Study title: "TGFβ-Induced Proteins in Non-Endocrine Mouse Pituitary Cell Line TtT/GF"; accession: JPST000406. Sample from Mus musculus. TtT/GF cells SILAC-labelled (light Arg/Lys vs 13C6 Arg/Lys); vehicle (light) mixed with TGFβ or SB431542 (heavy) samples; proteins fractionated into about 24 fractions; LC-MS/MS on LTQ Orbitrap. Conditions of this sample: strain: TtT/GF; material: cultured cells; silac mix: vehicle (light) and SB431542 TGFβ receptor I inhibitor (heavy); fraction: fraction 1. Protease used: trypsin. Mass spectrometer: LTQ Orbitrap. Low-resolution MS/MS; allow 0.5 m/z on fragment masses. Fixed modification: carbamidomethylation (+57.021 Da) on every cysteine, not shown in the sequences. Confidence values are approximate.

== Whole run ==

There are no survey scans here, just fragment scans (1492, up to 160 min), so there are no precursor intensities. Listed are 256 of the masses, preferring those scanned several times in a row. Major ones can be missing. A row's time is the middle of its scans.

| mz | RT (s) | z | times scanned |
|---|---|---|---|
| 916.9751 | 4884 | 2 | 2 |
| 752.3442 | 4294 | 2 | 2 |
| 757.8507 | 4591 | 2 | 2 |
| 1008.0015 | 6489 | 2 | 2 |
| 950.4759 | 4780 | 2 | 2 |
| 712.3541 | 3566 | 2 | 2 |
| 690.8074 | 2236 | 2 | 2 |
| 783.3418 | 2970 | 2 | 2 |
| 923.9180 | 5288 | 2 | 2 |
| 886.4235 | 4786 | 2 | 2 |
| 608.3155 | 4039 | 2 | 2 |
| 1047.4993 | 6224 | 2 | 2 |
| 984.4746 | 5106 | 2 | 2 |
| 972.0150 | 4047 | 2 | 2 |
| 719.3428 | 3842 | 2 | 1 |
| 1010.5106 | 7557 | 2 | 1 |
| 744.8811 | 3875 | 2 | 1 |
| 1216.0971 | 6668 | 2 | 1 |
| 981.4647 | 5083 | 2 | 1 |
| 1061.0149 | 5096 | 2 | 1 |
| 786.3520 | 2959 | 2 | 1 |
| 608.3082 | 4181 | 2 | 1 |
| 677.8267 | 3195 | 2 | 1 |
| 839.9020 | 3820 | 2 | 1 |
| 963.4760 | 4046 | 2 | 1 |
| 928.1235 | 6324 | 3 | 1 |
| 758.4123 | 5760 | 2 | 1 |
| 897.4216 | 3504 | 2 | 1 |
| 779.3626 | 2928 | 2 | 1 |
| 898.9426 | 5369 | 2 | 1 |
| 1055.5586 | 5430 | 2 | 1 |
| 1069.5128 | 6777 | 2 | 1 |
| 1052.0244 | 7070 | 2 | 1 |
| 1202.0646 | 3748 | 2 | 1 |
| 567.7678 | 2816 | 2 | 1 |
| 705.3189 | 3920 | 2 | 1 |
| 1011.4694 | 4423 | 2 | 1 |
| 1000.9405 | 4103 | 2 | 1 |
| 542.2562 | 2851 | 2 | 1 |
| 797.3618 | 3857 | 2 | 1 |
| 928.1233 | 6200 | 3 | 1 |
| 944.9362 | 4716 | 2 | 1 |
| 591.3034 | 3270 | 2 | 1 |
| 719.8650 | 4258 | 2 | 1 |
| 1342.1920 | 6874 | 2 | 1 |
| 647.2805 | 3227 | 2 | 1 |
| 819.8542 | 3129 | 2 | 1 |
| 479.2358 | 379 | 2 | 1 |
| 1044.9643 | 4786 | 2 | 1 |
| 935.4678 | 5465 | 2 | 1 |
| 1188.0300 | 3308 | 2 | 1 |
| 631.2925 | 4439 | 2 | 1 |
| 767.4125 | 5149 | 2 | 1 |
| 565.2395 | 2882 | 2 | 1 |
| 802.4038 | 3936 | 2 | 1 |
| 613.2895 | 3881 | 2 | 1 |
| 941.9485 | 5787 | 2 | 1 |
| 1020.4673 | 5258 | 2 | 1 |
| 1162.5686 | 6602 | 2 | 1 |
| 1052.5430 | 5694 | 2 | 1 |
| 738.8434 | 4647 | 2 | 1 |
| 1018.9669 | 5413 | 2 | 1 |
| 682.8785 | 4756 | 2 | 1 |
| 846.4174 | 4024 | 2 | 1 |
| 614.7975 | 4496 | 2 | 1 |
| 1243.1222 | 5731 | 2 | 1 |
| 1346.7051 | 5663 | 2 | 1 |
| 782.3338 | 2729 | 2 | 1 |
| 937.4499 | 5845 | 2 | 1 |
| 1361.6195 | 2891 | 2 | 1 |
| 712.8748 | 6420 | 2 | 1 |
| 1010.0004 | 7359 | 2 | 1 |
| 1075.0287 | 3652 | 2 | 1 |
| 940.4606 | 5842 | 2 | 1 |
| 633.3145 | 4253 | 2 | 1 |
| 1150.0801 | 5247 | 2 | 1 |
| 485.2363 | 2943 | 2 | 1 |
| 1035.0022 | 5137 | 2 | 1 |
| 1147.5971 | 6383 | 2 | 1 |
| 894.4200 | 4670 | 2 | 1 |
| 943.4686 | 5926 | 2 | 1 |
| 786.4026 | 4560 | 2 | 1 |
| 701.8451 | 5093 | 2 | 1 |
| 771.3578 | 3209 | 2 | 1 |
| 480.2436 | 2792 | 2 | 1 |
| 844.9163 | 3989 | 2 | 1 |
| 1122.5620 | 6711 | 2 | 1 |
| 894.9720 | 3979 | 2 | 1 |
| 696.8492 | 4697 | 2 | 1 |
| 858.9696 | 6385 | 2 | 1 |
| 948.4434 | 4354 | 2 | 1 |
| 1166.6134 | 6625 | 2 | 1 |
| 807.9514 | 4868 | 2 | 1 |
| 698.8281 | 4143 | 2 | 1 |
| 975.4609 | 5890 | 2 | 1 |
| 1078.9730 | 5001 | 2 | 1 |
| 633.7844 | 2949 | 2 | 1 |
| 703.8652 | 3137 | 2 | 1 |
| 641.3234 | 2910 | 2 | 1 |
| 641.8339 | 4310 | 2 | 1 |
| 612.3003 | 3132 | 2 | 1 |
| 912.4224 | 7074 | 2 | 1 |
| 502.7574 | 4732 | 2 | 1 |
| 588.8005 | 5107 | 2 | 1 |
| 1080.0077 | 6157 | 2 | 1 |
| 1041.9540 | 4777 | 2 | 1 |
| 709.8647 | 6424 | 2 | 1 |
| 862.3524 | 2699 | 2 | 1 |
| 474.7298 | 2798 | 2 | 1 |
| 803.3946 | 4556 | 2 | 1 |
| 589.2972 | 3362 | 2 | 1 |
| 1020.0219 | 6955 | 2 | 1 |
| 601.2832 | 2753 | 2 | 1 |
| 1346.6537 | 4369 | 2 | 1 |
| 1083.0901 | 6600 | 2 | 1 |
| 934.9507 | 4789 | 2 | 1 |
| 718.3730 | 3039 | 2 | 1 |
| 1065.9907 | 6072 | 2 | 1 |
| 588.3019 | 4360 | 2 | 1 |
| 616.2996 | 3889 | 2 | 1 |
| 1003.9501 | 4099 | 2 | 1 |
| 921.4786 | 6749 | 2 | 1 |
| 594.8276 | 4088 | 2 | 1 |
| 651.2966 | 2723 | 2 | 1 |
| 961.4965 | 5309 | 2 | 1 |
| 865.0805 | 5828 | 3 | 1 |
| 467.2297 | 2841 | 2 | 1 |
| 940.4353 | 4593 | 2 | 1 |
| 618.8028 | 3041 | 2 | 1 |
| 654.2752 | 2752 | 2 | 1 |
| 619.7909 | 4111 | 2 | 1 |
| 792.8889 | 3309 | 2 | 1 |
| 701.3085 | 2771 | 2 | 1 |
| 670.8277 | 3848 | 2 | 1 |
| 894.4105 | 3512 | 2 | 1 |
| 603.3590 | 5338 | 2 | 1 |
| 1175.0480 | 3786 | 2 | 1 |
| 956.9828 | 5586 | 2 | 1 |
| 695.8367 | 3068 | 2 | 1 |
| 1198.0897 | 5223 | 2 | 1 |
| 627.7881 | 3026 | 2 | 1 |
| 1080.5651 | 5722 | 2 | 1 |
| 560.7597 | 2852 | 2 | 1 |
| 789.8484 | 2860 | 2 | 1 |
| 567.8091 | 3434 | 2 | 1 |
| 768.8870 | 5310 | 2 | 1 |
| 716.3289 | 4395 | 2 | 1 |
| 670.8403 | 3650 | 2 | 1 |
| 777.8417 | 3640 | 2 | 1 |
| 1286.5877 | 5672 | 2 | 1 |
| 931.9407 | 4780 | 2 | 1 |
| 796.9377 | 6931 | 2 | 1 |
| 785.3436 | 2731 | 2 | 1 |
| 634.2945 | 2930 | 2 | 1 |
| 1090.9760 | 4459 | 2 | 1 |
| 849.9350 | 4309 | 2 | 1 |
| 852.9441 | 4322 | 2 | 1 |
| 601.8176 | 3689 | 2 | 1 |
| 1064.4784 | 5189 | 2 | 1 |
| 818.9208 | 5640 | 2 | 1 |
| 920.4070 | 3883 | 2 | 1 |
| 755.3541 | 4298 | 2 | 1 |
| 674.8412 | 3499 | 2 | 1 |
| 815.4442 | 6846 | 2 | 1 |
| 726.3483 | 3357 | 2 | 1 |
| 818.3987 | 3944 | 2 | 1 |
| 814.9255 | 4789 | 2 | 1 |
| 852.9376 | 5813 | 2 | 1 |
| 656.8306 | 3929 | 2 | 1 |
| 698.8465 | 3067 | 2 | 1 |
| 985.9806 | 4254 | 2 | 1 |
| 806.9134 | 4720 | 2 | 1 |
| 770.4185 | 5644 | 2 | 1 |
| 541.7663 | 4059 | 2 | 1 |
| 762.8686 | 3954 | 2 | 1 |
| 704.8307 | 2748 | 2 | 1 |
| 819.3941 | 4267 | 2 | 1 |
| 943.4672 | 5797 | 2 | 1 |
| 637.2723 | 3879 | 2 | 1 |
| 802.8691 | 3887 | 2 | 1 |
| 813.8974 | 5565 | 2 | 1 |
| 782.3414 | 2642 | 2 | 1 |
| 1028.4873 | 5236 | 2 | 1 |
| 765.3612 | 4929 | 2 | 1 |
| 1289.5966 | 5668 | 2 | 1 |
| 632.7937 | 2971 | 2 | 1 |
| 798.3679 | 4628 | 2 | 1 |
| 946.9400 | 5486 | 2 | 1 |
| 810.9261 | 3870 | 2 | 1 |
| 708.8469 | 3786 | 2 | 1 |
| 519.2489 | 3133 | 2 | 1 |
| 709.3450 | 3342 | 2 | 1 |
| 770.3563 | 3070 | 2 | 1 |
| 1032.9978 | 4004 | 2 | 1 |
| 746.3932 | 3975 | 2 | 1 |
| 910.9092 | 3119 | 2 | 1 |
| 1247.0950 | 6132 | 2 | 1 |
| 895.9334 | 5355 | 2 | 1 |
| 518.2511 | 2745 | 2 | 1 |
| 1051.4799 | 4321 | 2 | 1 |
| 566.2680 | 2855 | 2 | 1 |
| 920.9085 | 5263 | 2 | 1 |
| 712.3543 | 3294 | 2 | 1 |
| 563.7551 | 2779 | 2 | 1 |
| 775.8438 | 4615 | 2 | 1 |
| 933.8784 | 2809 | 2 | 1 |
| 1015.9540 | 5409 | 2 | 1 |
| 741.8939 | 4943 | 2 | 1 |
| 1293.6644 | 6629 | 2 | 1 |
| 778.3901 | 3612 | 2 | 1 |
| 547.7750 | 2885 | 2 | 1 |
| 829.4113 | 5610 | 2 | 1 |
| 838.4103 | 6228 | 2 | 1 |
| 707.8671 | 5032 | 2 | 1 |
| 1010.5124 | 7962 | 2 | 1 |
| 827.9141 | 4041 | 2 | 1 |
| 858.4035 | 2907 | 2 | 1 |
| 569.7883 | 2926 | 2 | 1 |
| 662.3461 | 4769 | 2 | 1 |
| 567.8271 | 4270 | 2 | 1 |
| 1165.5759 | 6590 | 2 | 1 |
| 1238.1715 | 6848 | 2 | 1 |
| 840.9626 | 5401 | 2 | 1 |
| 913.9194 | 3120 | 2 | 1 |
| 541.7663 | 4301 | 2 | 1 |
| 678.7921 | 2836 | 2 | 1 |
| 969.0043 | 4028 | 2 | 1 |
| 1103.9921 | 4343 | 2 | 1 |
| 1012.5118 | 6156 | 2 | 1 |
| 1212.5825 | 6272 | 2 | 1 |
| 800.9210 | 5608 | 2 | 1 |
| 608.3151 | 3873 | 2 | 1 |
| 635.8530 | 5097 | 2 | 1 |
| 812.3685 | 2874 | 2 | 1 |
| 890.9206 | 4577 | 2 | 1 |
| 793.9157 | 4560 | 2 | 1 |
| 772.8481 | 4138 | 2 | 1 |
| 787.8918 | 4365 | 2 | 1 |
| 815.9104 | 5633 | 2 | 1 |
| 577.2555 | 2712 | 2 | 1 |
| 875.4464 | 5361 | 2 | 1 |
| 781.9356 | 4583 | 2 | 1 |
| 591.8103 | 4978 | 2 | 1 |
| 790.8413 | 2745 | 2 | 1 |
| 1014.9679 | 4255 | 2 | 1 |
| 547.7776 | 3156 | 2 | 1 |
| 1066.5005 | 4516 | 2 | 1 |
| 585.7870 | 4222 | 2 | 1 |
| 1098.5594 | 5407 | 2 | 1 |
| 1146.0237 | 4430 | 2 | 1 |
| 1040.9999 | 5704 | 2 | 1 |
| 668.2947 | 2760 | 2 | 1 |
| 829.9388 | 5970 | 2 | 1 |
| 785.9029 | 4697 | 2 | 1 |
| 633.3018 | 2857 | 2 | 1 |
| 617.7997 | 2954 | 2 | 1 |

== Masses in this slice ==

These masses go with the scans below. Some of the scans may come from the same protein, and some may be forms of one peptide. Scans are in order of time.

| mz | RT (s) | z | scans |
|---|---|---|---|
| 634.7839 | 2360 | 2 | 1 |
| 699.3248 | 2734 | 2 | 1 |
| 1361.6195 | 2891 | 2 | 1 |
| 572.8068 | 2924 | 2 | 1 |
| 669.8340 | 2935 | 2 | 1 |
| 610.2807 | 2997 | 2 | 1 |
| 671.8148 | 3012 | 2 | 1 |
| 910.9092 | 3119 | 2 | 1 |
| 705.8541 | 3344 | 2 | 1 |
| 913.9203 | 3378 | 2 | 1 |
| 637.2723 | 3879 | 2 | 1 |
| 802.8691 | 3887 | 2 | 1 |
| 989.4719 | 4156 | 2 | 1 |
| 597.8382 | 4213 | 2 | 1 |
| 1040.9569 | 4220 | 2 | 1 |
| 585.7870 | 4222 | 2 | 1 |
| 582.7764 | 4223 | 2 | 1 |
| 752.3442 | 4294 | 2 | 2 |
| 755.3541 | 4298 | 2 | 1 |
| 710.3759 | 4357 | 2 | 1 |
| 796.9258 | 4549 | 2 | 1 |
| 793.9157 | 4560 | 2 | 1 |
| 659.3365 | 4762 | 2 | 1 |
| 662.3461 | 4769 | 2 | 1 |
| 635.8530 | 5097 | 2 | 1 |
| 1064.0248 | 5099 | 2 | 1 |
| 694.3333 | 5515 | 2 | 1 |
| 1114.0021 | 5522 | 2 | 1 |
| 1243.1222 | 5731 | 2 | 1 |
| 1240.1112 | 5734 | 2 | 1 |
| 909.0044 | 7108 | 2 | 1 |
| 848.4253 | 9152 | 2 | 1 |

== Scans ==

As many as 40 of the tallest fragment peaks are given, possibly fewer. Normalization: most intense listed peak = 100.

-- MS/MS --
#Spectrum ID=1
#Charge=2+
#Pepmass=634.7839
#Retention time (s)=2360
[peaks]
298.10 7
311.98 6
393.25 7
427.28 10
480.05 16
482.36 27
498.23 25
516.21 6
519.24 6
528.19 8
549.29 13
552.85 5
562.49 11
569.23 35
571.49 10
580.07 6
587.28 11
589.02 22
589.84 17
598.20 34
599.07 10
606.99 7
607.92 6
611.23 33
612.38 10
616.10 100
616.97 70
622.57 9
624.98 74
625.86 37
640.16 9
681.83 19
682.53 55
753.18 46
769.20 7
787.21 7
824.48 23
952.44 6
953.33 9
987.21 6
Peptide: EGEEAAAEAEEK(+6.02) [0.99]
Protein: Protein flightless-1 homolog (Flii, Q9JJ28)
Ions assigned: y4 at 482.36; y5 at 611.23; y6 at 682.53; y7 at 753.18; y8 at 824.48; y9 at 953.33; b5 at 516.21; b6 at 587.28; b8 at 787.21; b10 at 987.21; y3-H2O at 393.25; b3-H2O at 298.10; b4-H2O at 427.28; b5-H2O at 498.23; b6-H2O at 569.23; b7-H2O at 640.16; b8-H2O at 769.20; y5 iso1 at 612.38

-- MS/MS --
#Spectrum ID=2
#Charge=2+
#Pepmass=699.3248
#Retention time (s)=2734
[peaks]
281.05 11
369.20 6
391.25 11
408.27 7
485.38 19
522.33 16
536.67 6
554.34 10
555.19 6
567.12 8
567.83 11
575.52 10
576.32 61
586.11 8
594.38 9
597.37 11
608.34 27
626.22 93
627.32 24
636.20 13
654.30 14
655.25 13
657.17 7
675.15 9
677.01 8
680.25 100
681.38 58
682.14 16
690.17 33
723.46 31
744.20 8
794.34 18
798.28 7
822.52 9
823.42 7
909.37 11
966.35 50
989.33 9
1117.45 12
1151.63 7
Peptide: DMGQGDASNLQQK(+6.02) [0.99]
Protein: Large neutral amino acids transporter small subunit 1 (Slc7a5, Q9Z127)
Ions assigned: y2 at 281.05; y4 at 522.33; y5 at 636.20; y6 at 723.46; y7 at 794.34; y8 at 909.37; y9 at 966.35; y11 at 1151.63; y11 2+ at 576.32; b7 at 675.15; b10 at 989.33; b11 at 1117.45; y3-H2O at 391.25; y11-H2O 2+ at 567.12; b6-H2O at 586.11; b7-H2O at 657.17; b8-H2O at 744.20; p-H2O 2+ at 690.17

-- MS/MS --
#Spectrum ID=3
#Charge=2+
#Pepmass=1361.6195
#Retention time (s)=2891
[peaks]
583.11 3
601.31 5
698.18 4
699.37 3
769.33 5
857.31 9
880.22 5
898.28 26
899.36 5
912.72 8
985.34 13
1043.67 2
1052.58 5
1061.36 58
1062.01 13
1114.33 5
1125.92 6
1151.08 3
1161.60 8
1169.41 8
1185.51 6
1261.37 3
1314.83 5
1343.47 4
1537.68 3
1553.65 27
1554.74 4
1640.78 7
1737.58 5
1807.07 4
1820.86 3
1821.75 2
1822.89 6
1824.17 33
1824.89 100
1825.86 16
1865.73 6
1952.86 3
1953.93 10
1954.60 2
Peptide: EAAEAEPAEPSSPAAEAEGASASSTSSPK(+6.02) [0.99]
Protein: Myristoylated alanine-rich C-kinase substrate (Marcks, P26645)
Ions assigned: y9 at 857.31; y11 at 985.34; y12 at 1114.33; y13 at 1185.51; y17 at 1553.65; y18 at 1640.78; y20 at 1824.89; y20 2+ at 912.72; y21 at 1953.93; y23 2+ at 1061.36; y24 2+ at 1125.92; y25 2+ at 1161.60; y27 2+ at 1261.37; b6 at 601.31; b7 at 698.18; b8 at 769.33; b9 at 898.28; b12 at 1169.41; b16 at 1537.68; b18 at 1737.58; b20 at 1865.73; b21 at 1952.86; y23-H2O 2+ at 1052.58; b6-H2O at 583.11; b9-H2O at 880.22; b9 iso1 at 899.36; y17 iso1 at 1554.74; y20 iso1 at 1825.86

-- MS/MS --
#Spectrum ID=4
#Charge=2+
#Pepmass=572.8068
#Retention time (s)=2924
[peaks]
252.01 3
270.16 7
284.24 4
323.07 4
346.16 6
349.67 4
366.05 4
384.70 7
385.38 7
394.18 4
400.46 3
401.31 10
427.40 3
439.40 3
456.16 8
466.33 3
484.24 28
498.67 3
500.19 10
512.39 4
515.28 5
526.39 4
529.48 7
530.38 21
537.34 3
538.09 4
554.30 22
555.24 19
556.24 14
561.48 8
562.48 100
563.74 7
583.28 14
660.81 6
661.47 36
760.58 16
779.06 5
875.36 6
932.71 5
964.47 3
Peptide: DPGDVVPVGQR(+6.02) [0.99]
Protein: Integral membrane protein 2B (Itm2b, O89051)
Ions assigned: y5 at 562.48; y6 at 661.47; y7 at 760.58; y9 at 932.71; b3 at 270.16; b4 at 385.38; b5 at 484.24; b6 at 583.28; b10 at 964.47; b3-H2O at 252.01; b5-H2O at 466.33

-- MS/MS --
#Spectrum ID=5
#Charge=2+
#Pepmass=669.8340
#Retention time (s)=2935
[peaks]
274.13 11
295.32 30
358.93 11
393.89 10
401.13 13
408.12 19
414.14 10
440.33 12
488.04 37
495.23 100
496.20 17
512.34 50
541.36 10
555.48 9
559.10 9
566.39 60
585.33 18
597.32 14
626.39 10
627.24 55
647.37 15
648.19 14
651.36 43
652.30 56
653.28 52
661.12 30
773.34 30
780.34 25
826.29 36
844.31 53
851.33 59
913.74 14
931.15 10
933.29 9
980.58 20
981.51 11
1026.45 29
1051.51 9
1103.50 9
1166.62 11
Peptide: ATDAEADVASLNR(+6.02) [0.99]
Protein: Tropomyosin alpha-1 chain (Tpm1, P58771) (or a close relative)
Ions assigned: y2 at 295.32; y3 at 408.12; y4 at 495.23; y5 at 566.39; y7 at 780.34; y8 at 851.33; y9 at 980.58; y10 at 1051.51; y11 at 1166.62; b4 at 358.93; b5 at 488.04; b6 at 559.10; b8 at 773.34; b9 at 844.31; b10 at 931.15; y6-H2O at 647.37; b9-H2O at 826.29; b11-H2O at 1026.45; p-H2O 2+ at 661.12; y4 iso1 at 496.20; y9 iso1 at 981.51

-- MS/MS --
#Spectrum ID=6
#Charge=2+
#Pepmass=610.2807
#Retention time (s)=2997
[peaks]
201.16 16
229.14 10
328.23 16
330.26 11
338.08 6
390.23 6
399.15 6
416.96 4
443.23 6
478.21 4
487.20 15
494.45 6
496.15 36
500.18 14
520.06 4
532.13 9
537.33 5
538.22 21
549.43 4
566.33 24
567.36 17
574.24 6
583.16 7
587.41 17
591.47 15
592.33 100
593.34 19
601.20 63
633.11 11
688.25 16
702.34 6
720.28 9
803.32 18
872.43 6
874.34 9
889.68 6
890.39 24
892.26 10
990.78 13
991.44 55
Peptide: DITSDTSGDFR(+6.02) [0.99]
Protein: Annexin A1 (Anxa1, P10107)
Ions assigned: y2 at 328.23; y3 at 443.23; y4 at 500.18; y5 at 587.41; y6 at 688.25; y7 at 803.32; y8 at 890.39; y9 at 991.44; y9 2+ at 496.15; b2 at 229.14; b3 at 330.26; b4 at 416.96; b5 at 532.13; b6 at 633.11; b7 at 720.28; b9 at 892.26; y8-H2O at 872.43; y9-H2O 2+ at 487.20; b4-H2O at 399.15; b7-H2O at 702.34; b9-H2O at 874.34; a2 at 201.16; p-H2O 2+ at 601.20

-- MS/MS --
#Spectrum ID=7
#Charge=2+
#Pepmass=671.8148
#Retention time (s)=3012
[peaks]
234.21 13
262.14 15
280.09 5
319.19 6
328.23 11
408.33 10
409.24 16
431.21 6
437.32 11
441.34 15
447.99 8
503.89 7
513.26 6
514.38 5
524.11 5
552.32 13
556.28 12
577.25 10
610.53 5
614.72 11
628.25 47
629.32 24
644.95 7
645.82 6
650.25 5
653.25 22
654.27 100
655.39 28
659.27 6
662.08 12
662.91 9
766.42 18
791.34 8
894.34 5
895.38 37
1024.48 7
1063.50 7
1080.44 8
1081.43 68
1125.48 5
Peptide: NFGEEVDDGNLK(+6.02) [0.99]
Protein: Polyadenylate-binding protein (Pabpc4, Q6PHQ9)
Ions assigned: y4 at 437.32; y5 at 552.32; y7 at 766.42; y8 at 895.38; y9 at 1024.48; y10 at 1081.43; y11 2+ at 614.72; b2 at 262.14; b3 at 319.19; b5 at 577.25; b7 at 791.34; y6-NH3 at 650.25; y9-H2O 2+ at 503.89; y10-H2O at 1063.50; b4-NH3 at 431.21; b6-NH3 at 659.27; a2 at 234.21

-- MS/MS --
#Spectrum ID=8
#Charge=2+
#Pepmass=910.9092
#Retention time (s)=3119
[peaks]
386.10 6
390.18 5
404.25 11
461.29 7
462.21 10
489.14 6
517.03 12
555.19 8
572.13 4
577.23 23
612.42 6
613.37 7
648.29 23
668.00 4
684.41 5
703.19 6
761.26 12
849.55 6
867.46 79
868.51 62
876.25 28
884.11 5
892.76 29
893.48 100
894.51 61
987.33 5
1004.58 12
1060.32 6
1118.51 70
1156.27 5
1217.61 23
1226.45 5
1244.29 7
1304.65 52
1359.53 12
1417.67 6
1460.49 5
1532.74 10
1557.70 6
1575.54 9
Peptide: CQDLSVNQDLADTDAR [0.99]
Protein: Annexin A1 (Anxa1, P10107)
Ions assigned: y4 at 462.21; y5 at 577.23; y6 at 648.29; y7 at 761.26; y8 at 876.25; y9 at 1004.58; y10 at 1118.51; y11 at 1217.61; y12 at 1304.65; y13 at 1417.67; y14 at 1532.74; b3 at 404.25; b4 at 517.03; b6 at 703.19; b9 at 1060.32; b12 at 1359.53; b13 at 1460.49; b14 at 1575.54; y9-NH3 at 987.33; b3-H2O at 386.10; b11-H2O at 1226.45; b14-H2O at 1557.70; a4 at 489.14

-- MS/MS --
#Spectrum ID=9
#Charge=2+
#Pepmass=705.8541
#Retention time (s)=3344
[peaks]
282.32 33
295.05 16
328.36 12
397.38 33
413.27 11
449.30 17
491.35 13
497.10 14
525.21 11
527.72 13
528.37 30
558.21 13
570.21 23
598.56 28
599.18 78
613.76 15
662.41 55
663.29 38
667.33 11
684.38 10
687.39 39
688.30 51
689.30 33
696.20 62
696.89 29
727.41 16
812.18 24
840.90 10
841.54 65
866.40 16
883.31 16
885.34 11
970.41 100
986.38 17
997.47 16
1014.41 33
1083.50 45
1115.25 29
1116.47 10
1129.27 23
Peptide: VDILENQAMDTR(+6.02) [0.99]
Protein: Glutathione S-transferase Mu 2 (Gstm2, P15626)
Ions assigned: y2 at 282.32; y3 at 397.38; y4 at 528.37; y5 at 599.18; y6 at 727.41; y7 at 841.54; y8 at 970.41; y9 at 1083.50; b3 at 328.36; b5 at 570.21; b6 at 684.38; b7 at 812.18; b8 at 883.31; b9 at 1014.41; b10 at 1129.27; b6-NH3 at 667.33; b8-NH3 at 866.40; b9-NH3 at 997.47; a4 at 413.27; p-H2O 2+ at 696.89

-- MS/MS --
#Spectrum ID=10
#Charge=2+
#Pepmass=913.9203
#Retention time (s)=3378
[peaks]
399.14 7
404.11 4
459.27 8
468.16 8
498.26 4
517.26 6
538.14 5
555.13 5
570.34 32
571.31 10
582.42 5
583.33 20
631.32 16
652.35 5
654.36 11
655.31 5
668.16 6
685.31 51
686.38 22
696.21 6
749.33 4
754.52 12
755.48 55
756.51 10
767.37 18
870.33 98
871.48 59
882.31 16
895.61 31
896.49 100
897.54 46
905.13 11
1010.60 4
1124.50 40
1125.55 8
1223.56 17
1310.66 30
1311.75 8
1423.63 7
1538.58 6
Relative to scan 8, the neutral mass is about 6.02 Da heavier. The peaks in common include that scan's b3 and b4. Moved by the same mass: that scan's y4 to 468.16, y5 to 583.33, y6 to 654.36, y7 to 767.37, y8 to 882.31.
Peptide: CQDLSVNQDLADTDAR(+6.02) [0.99]
Protein: Annexin A1 (Anxa1, P10107)
Ions assigned: y4 at 468.16; y5 at 583.33; y6 at 654.36; y7 at 767.37; y8 at 882.31; y9 at 1010.60; y10 at 1124.50; y11 at 1223.56; y12 at 1310.66; y13 at 1423.63; y14 at 1538.58; b3 at 404.11; b4 at 517.26; y7-H2O at 749.33; b6-H2O at 685.31; p-H2O 2+ at 905.13; y6 iso1 at 655.31; y10 iso1 at 1125.55; y12 iso1 at 1311.75

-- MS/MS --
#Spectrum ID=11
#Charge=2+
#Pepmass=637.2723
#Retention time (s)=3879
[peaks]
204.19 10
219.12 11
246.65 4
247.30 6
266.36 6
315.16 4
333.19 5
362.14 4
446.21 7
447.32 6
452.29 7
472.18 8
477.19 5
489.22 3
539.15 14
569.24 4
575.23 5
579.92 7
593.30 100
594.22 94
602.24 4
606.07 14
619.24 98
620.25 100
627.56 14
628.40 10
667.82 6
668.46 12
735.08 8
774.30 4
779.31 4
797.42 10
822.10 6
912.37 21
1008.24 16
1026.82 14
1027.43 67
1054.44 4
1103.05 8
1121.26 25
Peptide: DMDDEESWIK(+6.02) [0.99]
Protein: Spectrin alpha chain, non-erythrocytic 1 (Sptan1, P16546)
Ions assigned: y2 at 266.36; y3 at 452.29; y4 at 539.15; y5 at 668.46; y6 at 797.42; y7 at 912.37; y8 at 1027.43; y9 2+ at 579.92; b3 at 362.14; b4 at 477.19; b5 at 606.07; b6 at 735.08; b7 at 822.10; b8 at 1008.24; b9 at 1121.26; y6-H2O at 779.31; a2 at 219.12

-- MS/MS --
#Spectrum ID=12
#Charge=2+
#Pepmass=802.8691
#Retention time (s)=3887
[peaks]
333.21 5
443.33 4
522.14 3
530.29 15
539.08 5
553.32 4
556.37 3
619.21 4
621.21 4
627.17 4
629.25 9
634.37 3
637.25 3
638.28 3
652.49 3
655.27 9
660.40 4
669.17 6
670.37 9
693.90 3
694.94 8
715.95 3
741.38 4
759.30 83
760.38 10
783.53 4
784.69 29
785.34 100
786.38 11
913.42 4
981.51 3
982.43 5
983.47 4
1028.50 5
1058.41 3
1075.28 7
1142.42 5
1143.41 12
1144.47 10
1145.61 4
Peptide: FADQDDIGNVSFDR(+6.02) [0.99]
Protein: Serine/threonine-protein phosphatase 6 regulatory subunit 3 (Ppp6r3, Q922D4)
Ions assigned: y3 at 443.33; y4 at 530.29; y5 at 629.25; y8 at 913.42; y9 at 1028.50; y10 at 1143.41; y12 2+ at 693.90; b10 at 1075.28; b10-NH3 at 1058.41

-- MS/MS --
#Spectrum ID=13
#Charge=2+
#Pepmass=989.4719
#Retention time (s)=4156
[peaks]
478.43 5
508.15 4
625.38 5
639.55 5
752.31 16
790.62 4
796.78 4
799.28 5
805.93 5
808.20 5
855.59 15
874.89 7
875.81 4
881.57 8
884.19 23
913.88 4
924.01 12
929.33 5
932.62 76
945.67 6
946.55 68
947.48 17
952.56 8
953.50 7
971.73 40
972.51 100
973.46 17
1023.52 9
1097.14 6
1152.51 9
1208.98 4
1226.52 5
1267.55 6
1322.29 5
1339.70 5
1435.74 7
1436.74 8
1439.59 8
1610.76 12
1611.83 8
Peptide: NPGVGNGDDEAAELMQQVK(+6.02) [0.99]
Protein: Microtubule-associated protein RP/EB family member 1 (Mapre1, Q61166)
Ions assigned: y4 at 508.15; y6 at 752.31; y7 at 881.57; y8 at 952.56; y9 at 1023.52; y10 at 1152.51; y11 at 1267.55; y13 at 1439.59; y15 at 1610.76; y15 2+ at 805.93; y16 2+ at 855.59; y17 2+ at 884.19; y18 2+ at 932.62; b12 at 1097.14; b13 at 1226.52; b14 at 1339.70; y11-H2O 2+ at 625.38; y15-H2O 2+ at 796.78; y17-H2O 2+ at 874.89; b9-H2O at 808.20; b14-NH3 at 1322.29; y15 iso1 at 1611.83

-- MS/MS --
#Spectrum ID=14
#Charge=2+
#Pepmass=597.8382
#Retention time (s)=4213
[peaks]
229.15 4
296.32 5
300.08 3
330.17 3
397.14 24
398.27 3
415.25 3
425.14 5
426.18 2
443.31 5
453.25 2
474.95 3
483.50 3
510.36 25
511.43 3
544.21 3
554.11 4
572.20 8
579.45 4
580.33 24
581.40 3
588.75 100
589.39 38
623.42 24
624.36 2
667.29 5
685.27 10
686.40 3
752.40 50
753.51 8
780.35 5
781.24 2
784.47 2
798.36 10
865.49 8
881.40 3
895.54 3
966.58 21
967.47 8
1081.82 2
Peptide: IDTIEIITDR(+6.02) [0.99]
Protein: Heterogeneous nuclear ribonucleoproteins A2/B1 (Hnrnpa2b1, O88569)
Ions assigned: y2 at 296.32; y3 at 397.14; y4 at 510.36; y5 at 623.42; y6 at 752.40; y7 at 865.49; y8 at 966.58; b2 at 229.15; b3 at 330.17; b4 at 443.31; b5 at 572.20; b6 at 685.27; b7 at 798.36; b4-H2O at 425.14; b6-H2O at 667.29; b7-H2O at 780.35; b8-H2O at 881.40; a4 at 415.25; a5 at 544.21; p-H2O 2+ at 588.75; y3 iso1 at 398.27; y4 iso1 at 511.43; y5 iso1 at 624.36; b6 iso1 at 686.40; y6 iso1 at 753.51; b7-H2O iso1 at 781.24; y8 iso1 at 967.47

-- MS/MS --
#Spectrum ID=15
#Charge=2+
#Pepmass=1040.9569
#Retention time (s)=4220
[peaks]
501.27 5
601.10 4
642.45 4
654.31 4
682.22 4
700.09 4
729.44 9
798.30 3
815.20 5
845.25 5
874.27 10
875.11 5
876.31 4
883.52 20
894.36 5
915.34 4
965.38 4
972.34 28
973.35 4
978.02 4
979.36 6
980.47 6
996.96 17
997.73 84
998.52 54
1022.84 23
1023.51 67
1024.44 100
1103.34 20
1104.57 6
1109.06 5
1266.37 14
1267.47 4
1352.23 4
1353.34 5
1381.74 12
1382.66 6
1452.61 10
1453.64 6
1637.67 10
Peptide: WEQGQADYMGADSFDNIK(+6.02) [0.99]
Protein: Glycogenin-1 (Gyg1, Q9R062)
Ions assigned: y5 at 642.45; y6 at 729.44; y8 at 915.34; y9 at 972.34; y10 at 1103.34; y11 at 1266.37; y12 at 1381.74; y13 at 1452.61; y15 at 1637.67; y16 2+ at 883.52; b4 at 501.27; b6 at 700.09; b7 at 815.20; y16-H2O 2+ at 874.27; b6-H2O at 682.22; b7-NH3 at 798.30; a5 at 601.10; y9 iso1 at 973.35; y11 iso1 at 1267.47; y12 iso1 at 1382.66; y13 iso1 at 1453.64

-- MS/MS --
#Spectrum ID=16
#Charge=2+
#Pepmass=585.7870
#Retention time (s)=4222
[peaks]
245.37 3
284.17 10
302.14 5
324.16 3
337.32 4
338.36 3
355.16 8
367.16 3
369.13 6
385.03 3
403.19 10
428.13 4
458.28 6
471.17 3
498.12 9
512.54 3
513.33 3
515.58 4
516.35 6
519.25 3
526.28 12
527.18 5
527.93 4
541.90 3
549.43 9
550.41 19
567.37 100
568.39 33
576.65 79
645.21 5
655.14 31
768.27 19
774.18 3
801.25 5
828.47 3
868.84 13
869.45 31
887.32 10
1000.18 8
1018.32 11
Peptide: DGETLEELMK(+6.02) [0.99]
Protein: Plastin-3 (Pls3, Q99K51)
Ions assigned: y2 at 284.17; y4 at 526.28; y5 at 655.14; y6 at 768.27; y7 at 869.45; b3 at 302.14; b4 at 403.19; b5 at 516.35; b6 at 645.21; b7 at 774.18; b8 at 887.32; b9 at 1018.32; b5-H2O at 498.12; p-H2O 2+ at 576.65; y4 iso1 at 527.18

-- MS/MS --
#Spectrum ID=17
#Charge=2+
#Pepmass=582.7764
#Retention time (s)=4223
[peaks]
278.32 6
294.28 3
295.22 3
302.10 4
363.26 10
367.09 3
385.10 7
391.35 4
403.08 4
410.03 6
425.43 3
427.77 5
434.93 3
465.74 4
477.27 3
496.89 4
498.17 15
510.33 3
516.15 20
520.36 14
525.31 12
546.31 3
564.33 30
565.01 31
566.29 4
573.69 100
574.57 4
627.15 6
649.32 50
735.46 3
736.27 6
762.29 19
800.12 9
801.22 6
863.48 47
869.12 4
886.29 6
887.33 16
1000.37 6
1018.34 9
Against scan 16, this peptide measures about 6.02 Da lighter. The peaks in common include scan 16's b3, b4, b5, b8 and b9. Moved by the same mass: that scan's y2 to 278.32, y4 to 520.36, y5 to 649.32, y6 to 762.29, y7 to 863.48.
Peptide: DGETLEELMK [0.99]
Protein: Plastin-3 (Pls3, Q99K51)
Ions assigned: y2 at 278.32; y3 at 391.35; y4 at 520.36; y5 at 649.32; y6 at 762.29; y7 at 863.48; y8 2+ at 496.89; y9 2+ at 525.31; b3 at 302.10; b4 at 403.08; b5 at 516.15; b8 at 887.33; b9 at 1018.34; b4-H2O at 385.10; b5-H2O at 498.17; b6-H2O at 627.15; b9-H2O at 1000.37; p-H2O 2+ at 573.69

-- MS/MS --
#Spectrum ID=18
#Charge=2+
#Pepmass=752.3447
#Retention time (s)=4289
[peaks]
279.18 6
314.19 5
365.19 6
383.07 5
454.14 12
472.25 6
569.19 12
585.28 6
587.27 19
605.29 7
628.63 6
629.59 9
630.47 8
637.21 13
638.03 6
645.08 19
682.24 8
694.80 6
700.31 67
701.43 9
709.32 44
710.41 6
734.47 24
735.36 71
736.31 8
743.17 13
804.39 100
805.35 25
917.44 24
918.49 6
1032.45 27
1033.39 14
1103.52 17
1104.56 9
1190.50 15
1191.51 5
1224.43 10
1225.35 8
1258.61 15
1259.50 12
Peptide: DPTSADLPWCDVK [0.99]
Protein: Retinoic acid early-inducible protein 1-epsilon (Raet1e, Q9CZQ6)
Ions assigned: y6 at 804.39; y7 at 917.44; y8 at 1032.45; y9 at 1103.52; y10 at 1190.50; y12 2+ at 694.80; b3 at 314.19; b5 at 472.25; b6 at 587.27; b7 at 700.31; b11 at 1258.61; b4-H2O at 383.07; b5-H2O at 454.14; b6-H2O at 569.19; b7-H2O at 682.24; p-H2O 2+ at 743.17; b7 iso1 at 701.43; y6 iso1 at 805.35; y7 iso1 at 918.49; y8 iso1 at 1033.39; y9 iso1 at 1104.56; y10 iso1 at 1191.51; b11 iso1 at 1259.50

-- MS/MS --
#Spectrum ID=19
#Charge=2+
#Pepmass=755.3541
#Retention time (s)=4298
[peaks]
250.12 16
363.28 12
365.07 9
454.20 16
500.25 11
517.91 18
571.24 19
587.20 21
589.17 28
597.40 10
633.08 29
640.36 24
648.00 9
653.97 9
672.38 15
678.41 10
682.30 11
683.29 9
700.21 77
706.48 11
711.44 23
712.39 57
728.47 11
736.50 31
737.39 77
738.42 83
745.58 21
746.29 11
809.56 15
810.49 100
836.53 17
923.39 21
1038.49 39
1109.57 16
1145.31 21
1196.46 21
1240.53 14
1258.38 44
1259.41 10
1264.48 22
Relative to scan 18, this peptide measures about 6.02 Da heavier. The peaks in common include scan 18's b6, b7 and b11. Moved by the same mass: scan 18's y6 to 810.49, y7 to 923.39, y8 to 1038.49, y9 to 1109.57, y10 to 1196.46.
Peptide: DPTSADLPWCDVK(+6.02) [0.99]
Protein: Retinoic acid early-inducible protein 1-epsilon (Raet1e, Q9CZQ6)
Ions assigned: y6 at 810.49; y7 at 923.39; y8 at 1038.49; y9 at 1109.57; y10 at 1196.46; b6 at 587.20; b7 at 700.21; b11 at 1258.38; y11-H2O 2+ at 640.36; b5-H2O at 454.20; b7-H2O at 682.30; b11-H2O at 1240.53; p-H2O 2+ at 746.29; b11 iso1 at 1259.41

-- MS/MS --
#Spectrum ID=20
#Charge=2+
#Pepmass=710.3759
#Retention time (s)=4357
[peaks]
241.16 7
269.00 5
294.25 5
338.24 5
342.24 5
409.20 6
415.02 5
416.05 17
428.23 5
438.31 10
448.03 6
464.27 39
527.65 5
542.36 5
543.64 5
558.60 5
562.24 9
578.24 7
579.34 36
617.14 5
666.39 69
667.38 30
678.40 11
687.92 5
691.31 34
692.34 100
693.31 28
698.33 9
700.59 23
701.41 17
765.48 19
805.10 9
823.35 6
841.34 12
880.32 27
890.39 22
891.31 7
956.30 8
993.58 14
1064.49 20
Peptide: ELLALDSVDPEGR(+6.02) [0.99]
Protein: BAG family molecular chaperone regulator 3 (Bag3, Q9JLV1)
Ions assigned: y4 at 464.27; y5 at 579.34; y6 at 678.40; y7 at 765.48; y8 at 880.32; y9 at 993.58; y10 at 1064.49; b8 at 841.34; b9 at 956.30; y5-NH3 at 562.24; b3-H2O at 338.24; b4-H2O at 409.20; b8-H2O at 823.35

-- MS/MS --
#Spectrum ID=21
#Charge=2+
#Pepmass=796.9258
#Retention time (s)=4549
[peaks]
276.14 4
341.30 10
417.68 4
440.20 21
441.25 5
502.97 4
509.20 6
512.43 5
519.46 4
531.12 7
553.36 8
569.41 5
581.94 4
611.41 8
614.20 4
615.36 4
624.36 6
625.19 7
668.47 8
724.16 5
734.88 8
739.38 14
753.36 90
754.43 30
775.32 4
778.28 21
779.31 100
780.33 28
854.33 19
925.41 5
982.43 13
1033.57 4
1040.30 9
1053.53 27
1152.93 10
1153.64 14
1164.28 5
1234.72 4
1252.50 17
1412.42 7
Peptide: VVDLLAQDADIVCR(+6.02) [0.99]
Protein: Adenylosuccinate synthetase isozyme 2 (Adss2, P46664)
Ions assigned: y2 at 341.30; y3 at 440.20; y4 at 553.36; y5 at 668.47; y8 at 982.43; y9 at 1053.53; b6 at 611.41; b9 at 925.41; b10 at 1040.30; b11 at 1153.64; b12 at 1252.50; b12-H2O at 1234.72; a5 at 512.43; y6 or b7 at 739.38; y7 or b8 at 854.33; y3 iso1 at 441.25

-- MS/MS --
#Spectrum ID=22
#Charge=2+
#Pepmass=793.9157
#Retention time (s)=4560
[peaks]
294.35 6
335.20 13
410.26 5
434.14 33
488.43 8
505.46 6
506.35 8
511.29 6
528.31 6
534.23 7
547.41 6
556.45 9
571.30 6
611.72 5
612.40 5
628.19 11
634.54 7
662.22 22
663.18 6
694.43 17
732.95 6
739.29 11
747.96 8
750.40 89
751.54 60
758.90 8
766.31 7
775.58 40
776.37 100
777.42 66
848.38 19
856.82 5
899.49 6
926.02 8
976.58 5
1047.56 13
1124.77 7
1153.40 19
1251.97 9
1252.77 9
Compared with scan 21, the neutral mass is about 6.02 Da lighter. The peaks in common include scan 21's b11 and b12. Shifted by that mass: that scan's y2 to 335.20, y3 to 434.14, y4 to 547.41, y5 to 662.22, y8 to 976.58.
Peptide: VVDLLAQDADIVCR [0.99]
Protein: Adenylosuccinate synthetase isozyme 2 (Adss2, P46664)
Ions assigned: y2 at 335.20; y3 at 434.14; y4 at 547.41; y5 at 662.22; y7 at 848.38; y8 at 976.58; y9 at 1047.56; b7 at 739.29; b11 at 1153.40; b12 at 1252.77; y11-H2O 2+ at 628.19; b4-NH3 at 410.26; y5 iso1 at 663.18

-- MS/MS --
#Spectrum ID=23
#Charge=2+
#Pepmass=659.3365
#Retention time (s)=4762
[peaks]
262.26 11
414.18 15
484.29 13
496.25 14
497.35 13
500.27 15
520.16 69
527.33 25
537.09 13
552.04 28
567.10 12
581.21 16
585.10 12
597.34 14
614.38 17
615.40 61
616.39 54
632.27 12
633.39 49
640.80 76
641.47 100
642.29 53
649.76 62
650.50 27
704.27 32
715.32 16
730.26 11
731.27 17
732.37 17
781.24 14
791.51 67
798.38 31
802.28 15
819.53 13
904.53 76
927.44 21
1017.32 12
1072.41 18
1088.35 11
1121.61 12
Peptide: DNALLSAIEESR [0.99]
Protein: Nuclear pore complex protein Nup93 (Nup93, Q8BJ71)
Ions assigned: y2 at 262.26; y4 at 520.16; y5 at 633.39; y6 at 704.27; y7 at 791.51; y8 at 904.53; y9 at 1017.32; b4 at 414.18; b5 at 527.33; b6 at 614.38; b8 at 798.38; b9 at 927.44; b6-NH3 at 597.34; p-H2O 2+ at 650.50

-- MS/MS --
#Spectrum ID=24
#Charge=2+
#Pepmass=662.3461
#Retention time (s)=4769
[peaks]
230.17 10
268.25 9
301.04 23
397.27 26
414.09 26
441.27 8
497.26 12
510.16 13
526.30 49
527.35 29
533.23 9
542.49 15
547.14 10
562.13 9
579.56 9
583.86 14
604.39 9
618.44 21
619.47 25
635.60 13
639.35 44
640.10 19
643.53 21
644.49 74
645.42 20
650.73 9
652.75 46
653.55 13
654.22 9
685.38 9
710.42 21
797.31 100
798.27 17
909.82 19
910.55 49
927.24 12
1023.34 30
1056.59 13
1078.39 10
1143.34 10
Compared with scan 23, this peptide measures about 6.02 Da heavier. The peaks in common include scan 23's b4 and b5. Shifted by that mass: scan 23's y2 to 268.25, y4 to 526.30, y5 to 639.35, y6 to 710.42, y7 to 797.31.
Peptide: DNALLSAIEESR(+6.02) [0.99]
Protein: Nuclear pore complex protein Nup93 (Nup93, Q8BJ71)
Ions assigned: y2 at 268.25; y3 at 397.27; y4 at 526.30; y5 at 639.35; y6 at 710.42; y7 at 797.31; y8 at 910.55; b2 at 230.17; b3 at 301.04; b4 at 414.09; b5 at 527.35; b7 at 685.38; b10 at 1056.59; y7 iso1 at 798.27

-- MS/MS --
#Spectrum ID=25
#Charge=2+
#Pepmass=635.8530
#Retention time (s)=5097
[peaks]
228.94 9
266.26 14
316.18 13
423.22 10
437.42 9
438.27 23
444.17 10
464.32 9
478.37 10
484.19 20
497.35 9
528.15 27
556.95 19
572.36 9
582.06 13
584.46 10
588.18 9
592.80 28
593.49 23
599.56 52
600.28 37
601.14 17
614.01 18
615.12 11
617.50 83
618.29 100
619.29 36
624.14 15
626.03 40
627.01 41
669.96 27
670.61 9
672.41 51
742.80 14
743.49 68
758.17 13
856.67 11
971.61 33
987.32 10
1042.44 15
Peptide: DLADLAAYTALK(+6.02) [0.99]
Protein: Laminin subunit alpha-5 (Lama5, Q61001)
Ions assigned: y2 at 266.26; y4 at 438.27; y6 at 672.41; y7 at 743.49; y8 at 856.67; y9 at 971.61; y10 at 1042.44; b2 at 228.94; b5 at 528.15; b10-H2O at 987.32; p-H2O 2+ at 627.01

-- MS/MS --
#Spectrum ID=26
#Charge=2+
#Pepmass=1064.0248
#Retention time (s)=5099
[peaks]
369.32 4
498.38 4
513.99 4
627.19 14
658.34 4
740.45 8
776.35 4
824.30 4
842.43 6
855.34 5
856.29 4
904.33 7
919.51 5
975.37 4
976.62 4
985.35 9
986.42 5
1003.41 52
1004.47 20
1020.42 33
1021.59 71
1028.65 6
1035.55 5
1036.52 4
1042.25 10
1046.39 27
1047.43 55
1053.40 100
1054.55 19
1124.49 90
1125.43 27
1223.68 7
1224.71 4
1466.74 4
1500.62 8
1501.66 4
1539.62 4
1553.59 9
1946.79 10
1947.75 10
Peptide: FVVDLSDQVAPTDIEEGMR(+6.02) [0.99]
Protein: 26S proteasome regulatory subunit 7 (Psmc2, P46471)
Ions assigned: y5 at 627.19; y6 at 740.45; y7 at 855.34; y9 at 1053.40; y10 at 1124.49; y11 at 1223.68; y13 at 1466.74; y14 at 1553.59; b7 at 776.35; b8 at 904.33; b9 at 1003.41; b14 at 1500.62; b18 at 1946.79; b9-H2O at 985.35; a9 at 975.37; a10 at 1046.39; b9 iso1 at 1004.47; y9 iso1 at 1054.55; y10 iso1 at 1125.43; y11 iso1 at 1224.71; b14 iso1 at 1501.66; b18 iso1 at 1947.75

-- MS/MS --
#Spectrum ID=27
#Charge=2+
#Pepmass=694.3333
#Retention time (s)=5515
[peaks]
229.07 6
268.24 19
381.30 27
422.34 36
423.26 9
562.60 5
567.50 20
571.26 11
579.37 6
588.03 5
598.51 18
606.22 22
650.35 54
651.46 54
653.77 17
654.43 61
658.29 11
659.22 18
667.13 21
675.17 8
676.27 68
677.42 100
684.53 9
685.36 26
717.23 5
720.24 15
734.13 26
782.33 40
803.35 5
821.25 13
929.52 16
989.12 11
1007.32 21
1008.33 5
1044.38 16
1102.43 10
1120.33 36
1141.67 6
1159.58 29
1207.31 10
Peptide: DLDDFQSWLSR(+6.02) [0.99]
Protein: Spectrin beta chain, non-erythrocytic 1 (Sptbn1, Q62261)
Ions assigned: y2 at 268.24; y3 at 381.30; y4 at 567.50; y5 at 654.43; y6 at 782.33; y7 at 929.52; y8 at 1044.38; y9 at 1159.58; b2 at 229.07; b5 at 606.22; b6 at 734.13; b7 at 821.25; b8 at 1007.32; b9 at 1120.33; b10 at 1207.31; y9-H2O at 1141.67; y9-H2O 2+ at 571.26; b5-H2O at 588.03; b6-NH3 at 717.23; b7-H2O at 803.35; b9-H2O at 1102.43; p-H2O 2+ at 685.36; b8 iso1 at 1008.33

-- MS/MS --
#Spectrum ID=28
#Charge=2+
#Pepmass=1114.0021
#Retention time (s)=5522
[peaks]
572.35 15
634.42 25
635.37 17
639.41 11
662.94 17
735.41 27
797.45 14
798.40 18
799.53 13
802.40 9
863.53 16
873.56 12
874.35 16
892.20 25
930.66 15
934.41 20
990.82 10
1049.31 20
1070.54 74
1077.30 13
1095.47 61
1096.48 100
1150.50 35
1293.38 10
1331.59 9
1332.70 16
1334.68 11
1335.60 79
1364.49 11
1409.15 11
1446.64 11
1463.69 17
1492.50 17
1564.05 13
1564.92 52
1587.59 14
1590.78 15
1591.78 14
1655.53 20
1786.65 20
Peptide: DMGEMVTQGQTDAQYMFLR(+6.02) [0.99]
Protein: Spectrin beta chain, non-erythrocytic 1 (Sptbn1, Q62261)
Ions assigned: y4 at 572.35; y5 at 735.41; y6 at 863.53; y7 at 934.41; y8 at 1049.31; y9 at 1150.50; y11 at 1335.60; y12 at 1463.69; y13 at 1564.92; y17 2+ at 990.82; b6 at 662.94; b8 at 892.20; b10 at 1077.30; b12 at 1293.38; b13 at 1364.49; b14 at 1492.50; b15 at 1655.53; b16 at 1786.65; y12-NH3 at 1446.64; b8-H2O at 874.35

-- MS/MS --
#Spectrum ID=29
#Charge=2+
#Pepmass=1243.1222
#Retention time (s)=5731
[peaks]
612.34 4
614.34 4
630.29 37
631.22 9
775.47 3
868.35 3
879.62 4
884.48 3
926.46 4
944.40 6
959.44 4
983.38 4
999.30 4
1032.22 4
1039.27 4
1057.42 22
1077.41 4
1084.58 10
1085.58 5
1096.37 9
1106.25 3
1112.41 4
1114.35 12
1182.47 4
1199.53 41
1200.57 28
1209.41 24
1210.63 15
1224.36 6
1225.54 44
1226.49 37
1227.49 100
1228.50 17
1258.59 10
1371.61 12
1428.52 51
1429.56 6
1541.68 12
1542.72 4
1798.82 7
Peptide: LMDLDVEQLGIPEQEYSCVIK(+6.02) [0.90]
Protein: Proliferating cell nuclear antigen (Pcna, P17918)
Ions assigned: y5 at 612.34; y6 at 775.47; y10 at 1258.59; y10 2+ at 630.29; y11 at 1371.61; y12 at 1428.52; y13 at 1541.68; y15 at 1798.82; b8 at 944.40; b9 at 1057.42; b10 at 1114.35; b11 at 1227.49; b8-H2O at 926.46; b10-H2O at 1096.37; b11-H2O at 1209.41; a11 at 1199.53; b11 iso1 at 1228.50; y12 iso1 at 1429.56; y13 iso1 at 1542.72

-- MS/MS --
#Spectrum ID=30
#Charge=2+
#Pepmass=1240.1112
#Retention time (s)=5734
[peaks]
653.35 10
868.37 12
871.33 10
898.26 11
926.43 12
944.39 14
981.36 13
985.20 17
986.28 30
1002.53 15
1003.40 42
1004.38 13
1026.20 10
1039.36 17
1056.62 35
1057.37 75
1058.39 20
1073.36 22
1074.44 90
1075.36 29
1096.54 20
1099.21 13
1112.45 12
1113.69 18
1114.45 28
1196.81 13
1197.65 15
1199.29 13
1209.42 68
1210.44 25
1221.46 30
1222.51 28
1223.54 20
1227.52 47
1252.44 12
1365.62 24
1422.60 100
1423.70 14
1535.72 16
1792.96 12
Compared with scan 29, this peptide measures about 6.02 Da lighter. Shared peaks include scan 29's b8, b9, b10 and b11. Shifted by that mass: that scan's y10 to 1252.44, y11 to 1365.62, y12 to 1422.60, y13 to 1535.72.
Peptide: LMDLDVEQLGIPEQEYSCVIK [0.90]
Protein: Proliferating cell nuclear antigen (Pcna, P17918)
Ions assigned: y7 at 898.26; y10 at 1252.44; y11 at 1365.62; y12 at 1422.60; y13 at 1535.72; b8 at 944.39; b9 at 1057.37; b10 at 1114.45; b11 at 1227.52; b8-H2O at 926.43; b9-H2O at 1039.36; b10-H2O at 1096.54; b9 iso1 at 1058.39; y12 iso1 at 1423.70

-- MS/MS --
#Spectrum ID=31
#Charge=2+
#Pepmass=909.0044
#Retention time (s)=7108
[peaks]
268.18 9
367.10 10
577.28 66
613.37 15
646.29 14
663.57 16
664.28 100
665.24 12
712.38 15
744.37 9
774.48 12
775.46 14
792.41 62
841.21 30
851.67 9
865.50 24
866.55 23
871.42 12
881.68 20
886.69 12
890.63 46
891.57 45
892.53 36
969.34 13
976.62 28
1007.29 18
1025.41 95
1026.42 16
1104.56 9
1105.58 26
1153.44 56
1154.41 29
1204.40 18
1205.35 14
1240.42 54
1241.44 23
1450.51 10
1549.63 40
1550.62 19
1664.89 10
Peptide: DGLLDVVEALQSPLVDK(+6.02) [0.99]
Protein: Acyl-coenzyme A thioesterase 2, mitochondrial (Acot2, Q9QYR9)
Ions assigned: y2 at 268.18; y3 at 367.10; y5 at 577.28; y6 at 664.28; y7 at 792.41; y9 at 976.62; y10 at 1105.58; y11 at 1204.40; y16 2+ at 851.67; b6 at 613.37; b7 at 712.38; b8 at 841.21; b10 at 1025.41; b11 at 1153.44; b12 at 1240.42; b14 at 1450.51; b15 at 1549.63; b16 at 1664.89; y6-H2O at 646.29; y7-H2O at 774.48; y7-NH3 at 775.46; b10-H2O at 1007.29; y6 iso1 at 665.24; b10 iso1 at 1026.42; b11 iso1 at 1154.41; y11 iso1 at 1205.35; b12 iso1 at 1241.44; b15 iso1 at 1550.62

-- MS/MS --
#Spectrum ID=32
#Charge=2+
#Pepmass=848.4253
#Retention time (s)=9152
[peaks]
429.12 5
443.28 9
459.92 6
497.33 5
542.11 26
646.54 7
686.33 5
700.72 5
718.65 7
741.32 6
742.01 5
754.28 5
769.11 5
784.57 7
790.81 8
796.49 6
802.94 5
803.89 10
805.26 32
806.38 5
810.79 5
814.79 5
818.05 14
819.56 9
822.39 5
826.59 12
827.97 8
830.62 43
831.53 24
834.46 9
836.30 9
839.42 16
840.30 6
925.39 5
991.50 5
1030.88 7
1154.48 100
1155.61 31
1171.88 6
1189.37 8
Peptide: none found

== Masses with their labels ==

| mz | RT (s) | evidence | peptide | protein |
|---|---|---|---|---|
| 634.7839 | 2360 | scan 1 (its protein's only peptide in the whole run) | EGEEAAAEAEEK(+6.02) | Flii (rests on one peptide) |
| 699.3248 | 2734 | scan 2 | DMGQGDASNLQQK(+6.02) | Slc7a5 |
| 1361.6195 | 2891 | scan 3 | EAAEAEPAEPSSPAAEAEGASASSTSSPK(+6.02) | Marcks |
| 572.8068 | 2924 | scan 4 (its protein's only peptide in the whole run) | DPGDVVPVGQR(+6.02) | Itm2b (rests on one peptide) |
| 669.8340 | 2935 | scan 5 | ATDAEADVASLNR(+6.02) | Tpm1 (or a close relative) |
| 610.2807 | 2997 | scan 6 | DITSDTSGDFR(+6.02) | Anxa1 |
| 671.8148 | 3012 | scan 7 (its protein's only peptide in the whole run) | NFGEEVDDGNLK(+6.02) | Pabpc4 (rests on one peptide) |
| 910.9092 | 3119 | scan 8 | CQDLSVNQDLADTDAR | Anxa1 |
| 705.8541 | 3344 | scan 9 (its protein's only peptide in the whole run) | VDILENQAMDTR(+6.02) | Gstm2 (rests on one peptide) |
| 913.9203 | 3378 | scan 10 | CQDLSVNQDLADTDAR(+6.02) | Anxa1 |
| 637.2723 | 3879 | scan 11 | DMDDEESWIK(+6.02) | Sptan1 |
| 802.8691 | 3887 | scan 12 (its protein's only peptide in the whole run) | FADQDDIGNVSFDR(+6.02) | Ppp6r3 (rests on one peptide) |
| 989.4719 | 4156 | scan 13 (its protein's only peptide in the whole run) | NPGVGNGDDEAAELMQQVK(+6.02) | Mapre1 (rests on one peptide) |
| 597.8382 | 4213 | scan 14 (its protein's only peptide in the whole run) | IDTIEIITDR(+6.02) | Hnrnpa2b1 (rests on one peptide) |
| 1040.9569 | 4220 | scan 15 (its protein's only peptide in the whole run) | WEQGQADYMGADSFDNIK(+6.02) | Gyg1 (rests on one peptide) |
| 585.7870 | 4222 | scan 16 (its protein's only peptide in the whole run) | DGETLEELMK(+6.02) | Pls3 (rests on one peptide) |
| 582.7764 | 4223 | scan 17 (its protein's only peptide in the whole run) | DGETLEELMK | Pls3 (rests on one peptide) |
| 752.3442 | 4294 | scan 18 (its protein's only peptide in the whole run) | DPTSADLPWCDVK | Raet1e (rests on one peptide) |
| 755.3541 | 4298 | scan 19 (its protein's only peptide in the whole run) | DPTSADLPWCDVK(+6.02) | Raet1e (rests on one peptide) |
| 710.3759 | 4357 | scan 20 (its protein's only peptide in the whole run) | ELLALDSVDPEGR(+6.02) | Bag3 (rests on one peptide) |
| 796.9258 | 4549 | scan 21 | VVDLLAQDADIVCR(+6.02) | Adss2 |
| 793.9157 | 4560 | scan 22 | VVDLLAQDADIVCR | Adss2 |
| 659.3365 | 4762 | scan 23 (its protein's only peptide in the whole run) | DNALLSAIEESR | Nup93 (rests on one peptide) |
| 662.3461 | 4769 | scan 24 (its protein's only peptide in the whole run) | DNALLSAIEESR(+6.02) | Nup93 (rests on one peptide) |
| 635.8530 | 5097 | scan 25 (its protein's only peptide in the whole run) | DLADLAAYTALK(+6.02) | Lama5 (rests on one peptide) |
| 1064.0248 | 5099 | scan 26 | FVVDLSDQVAPTDIEEGMR(+6.02) | Psmc2 |
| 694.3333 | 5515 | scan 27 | DLDDFQSWLSR(+6.02) | Sptbn1 |
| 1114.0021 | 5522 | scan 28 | DMGEMVTQGQTDAQYMFLR(+6.02) | Sptbn1 |
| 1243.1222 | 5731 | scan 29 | LMDLDVEQLGIPEQEYSCVIK(+6.02) | Pcna |
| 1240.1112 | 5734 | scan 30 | LMDLDVEQLGIPEQEYSCVIK | Pcna |
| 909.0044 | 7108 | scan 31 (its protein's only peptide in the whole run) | DGLLDVVEALQSPLVDK(+6.02) | Acot2 (rests on one peptide) |
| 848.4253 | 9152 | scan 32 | unlabelled | - |

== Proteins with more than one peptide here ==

- Scans 6, 8 and 10: 2 peptides of Annexin A1 (Anxa1, P10107). These scans cover residues 167-177 and 189-204 of its 346 residues.
- Scans 27 and 28: 2 peptides of Spectrin beta chain, non-erythrocytic 1 (Sptbn1, Q62261). These scans cover residues 1070-1080 and 1123-1141 of its 2363 residues.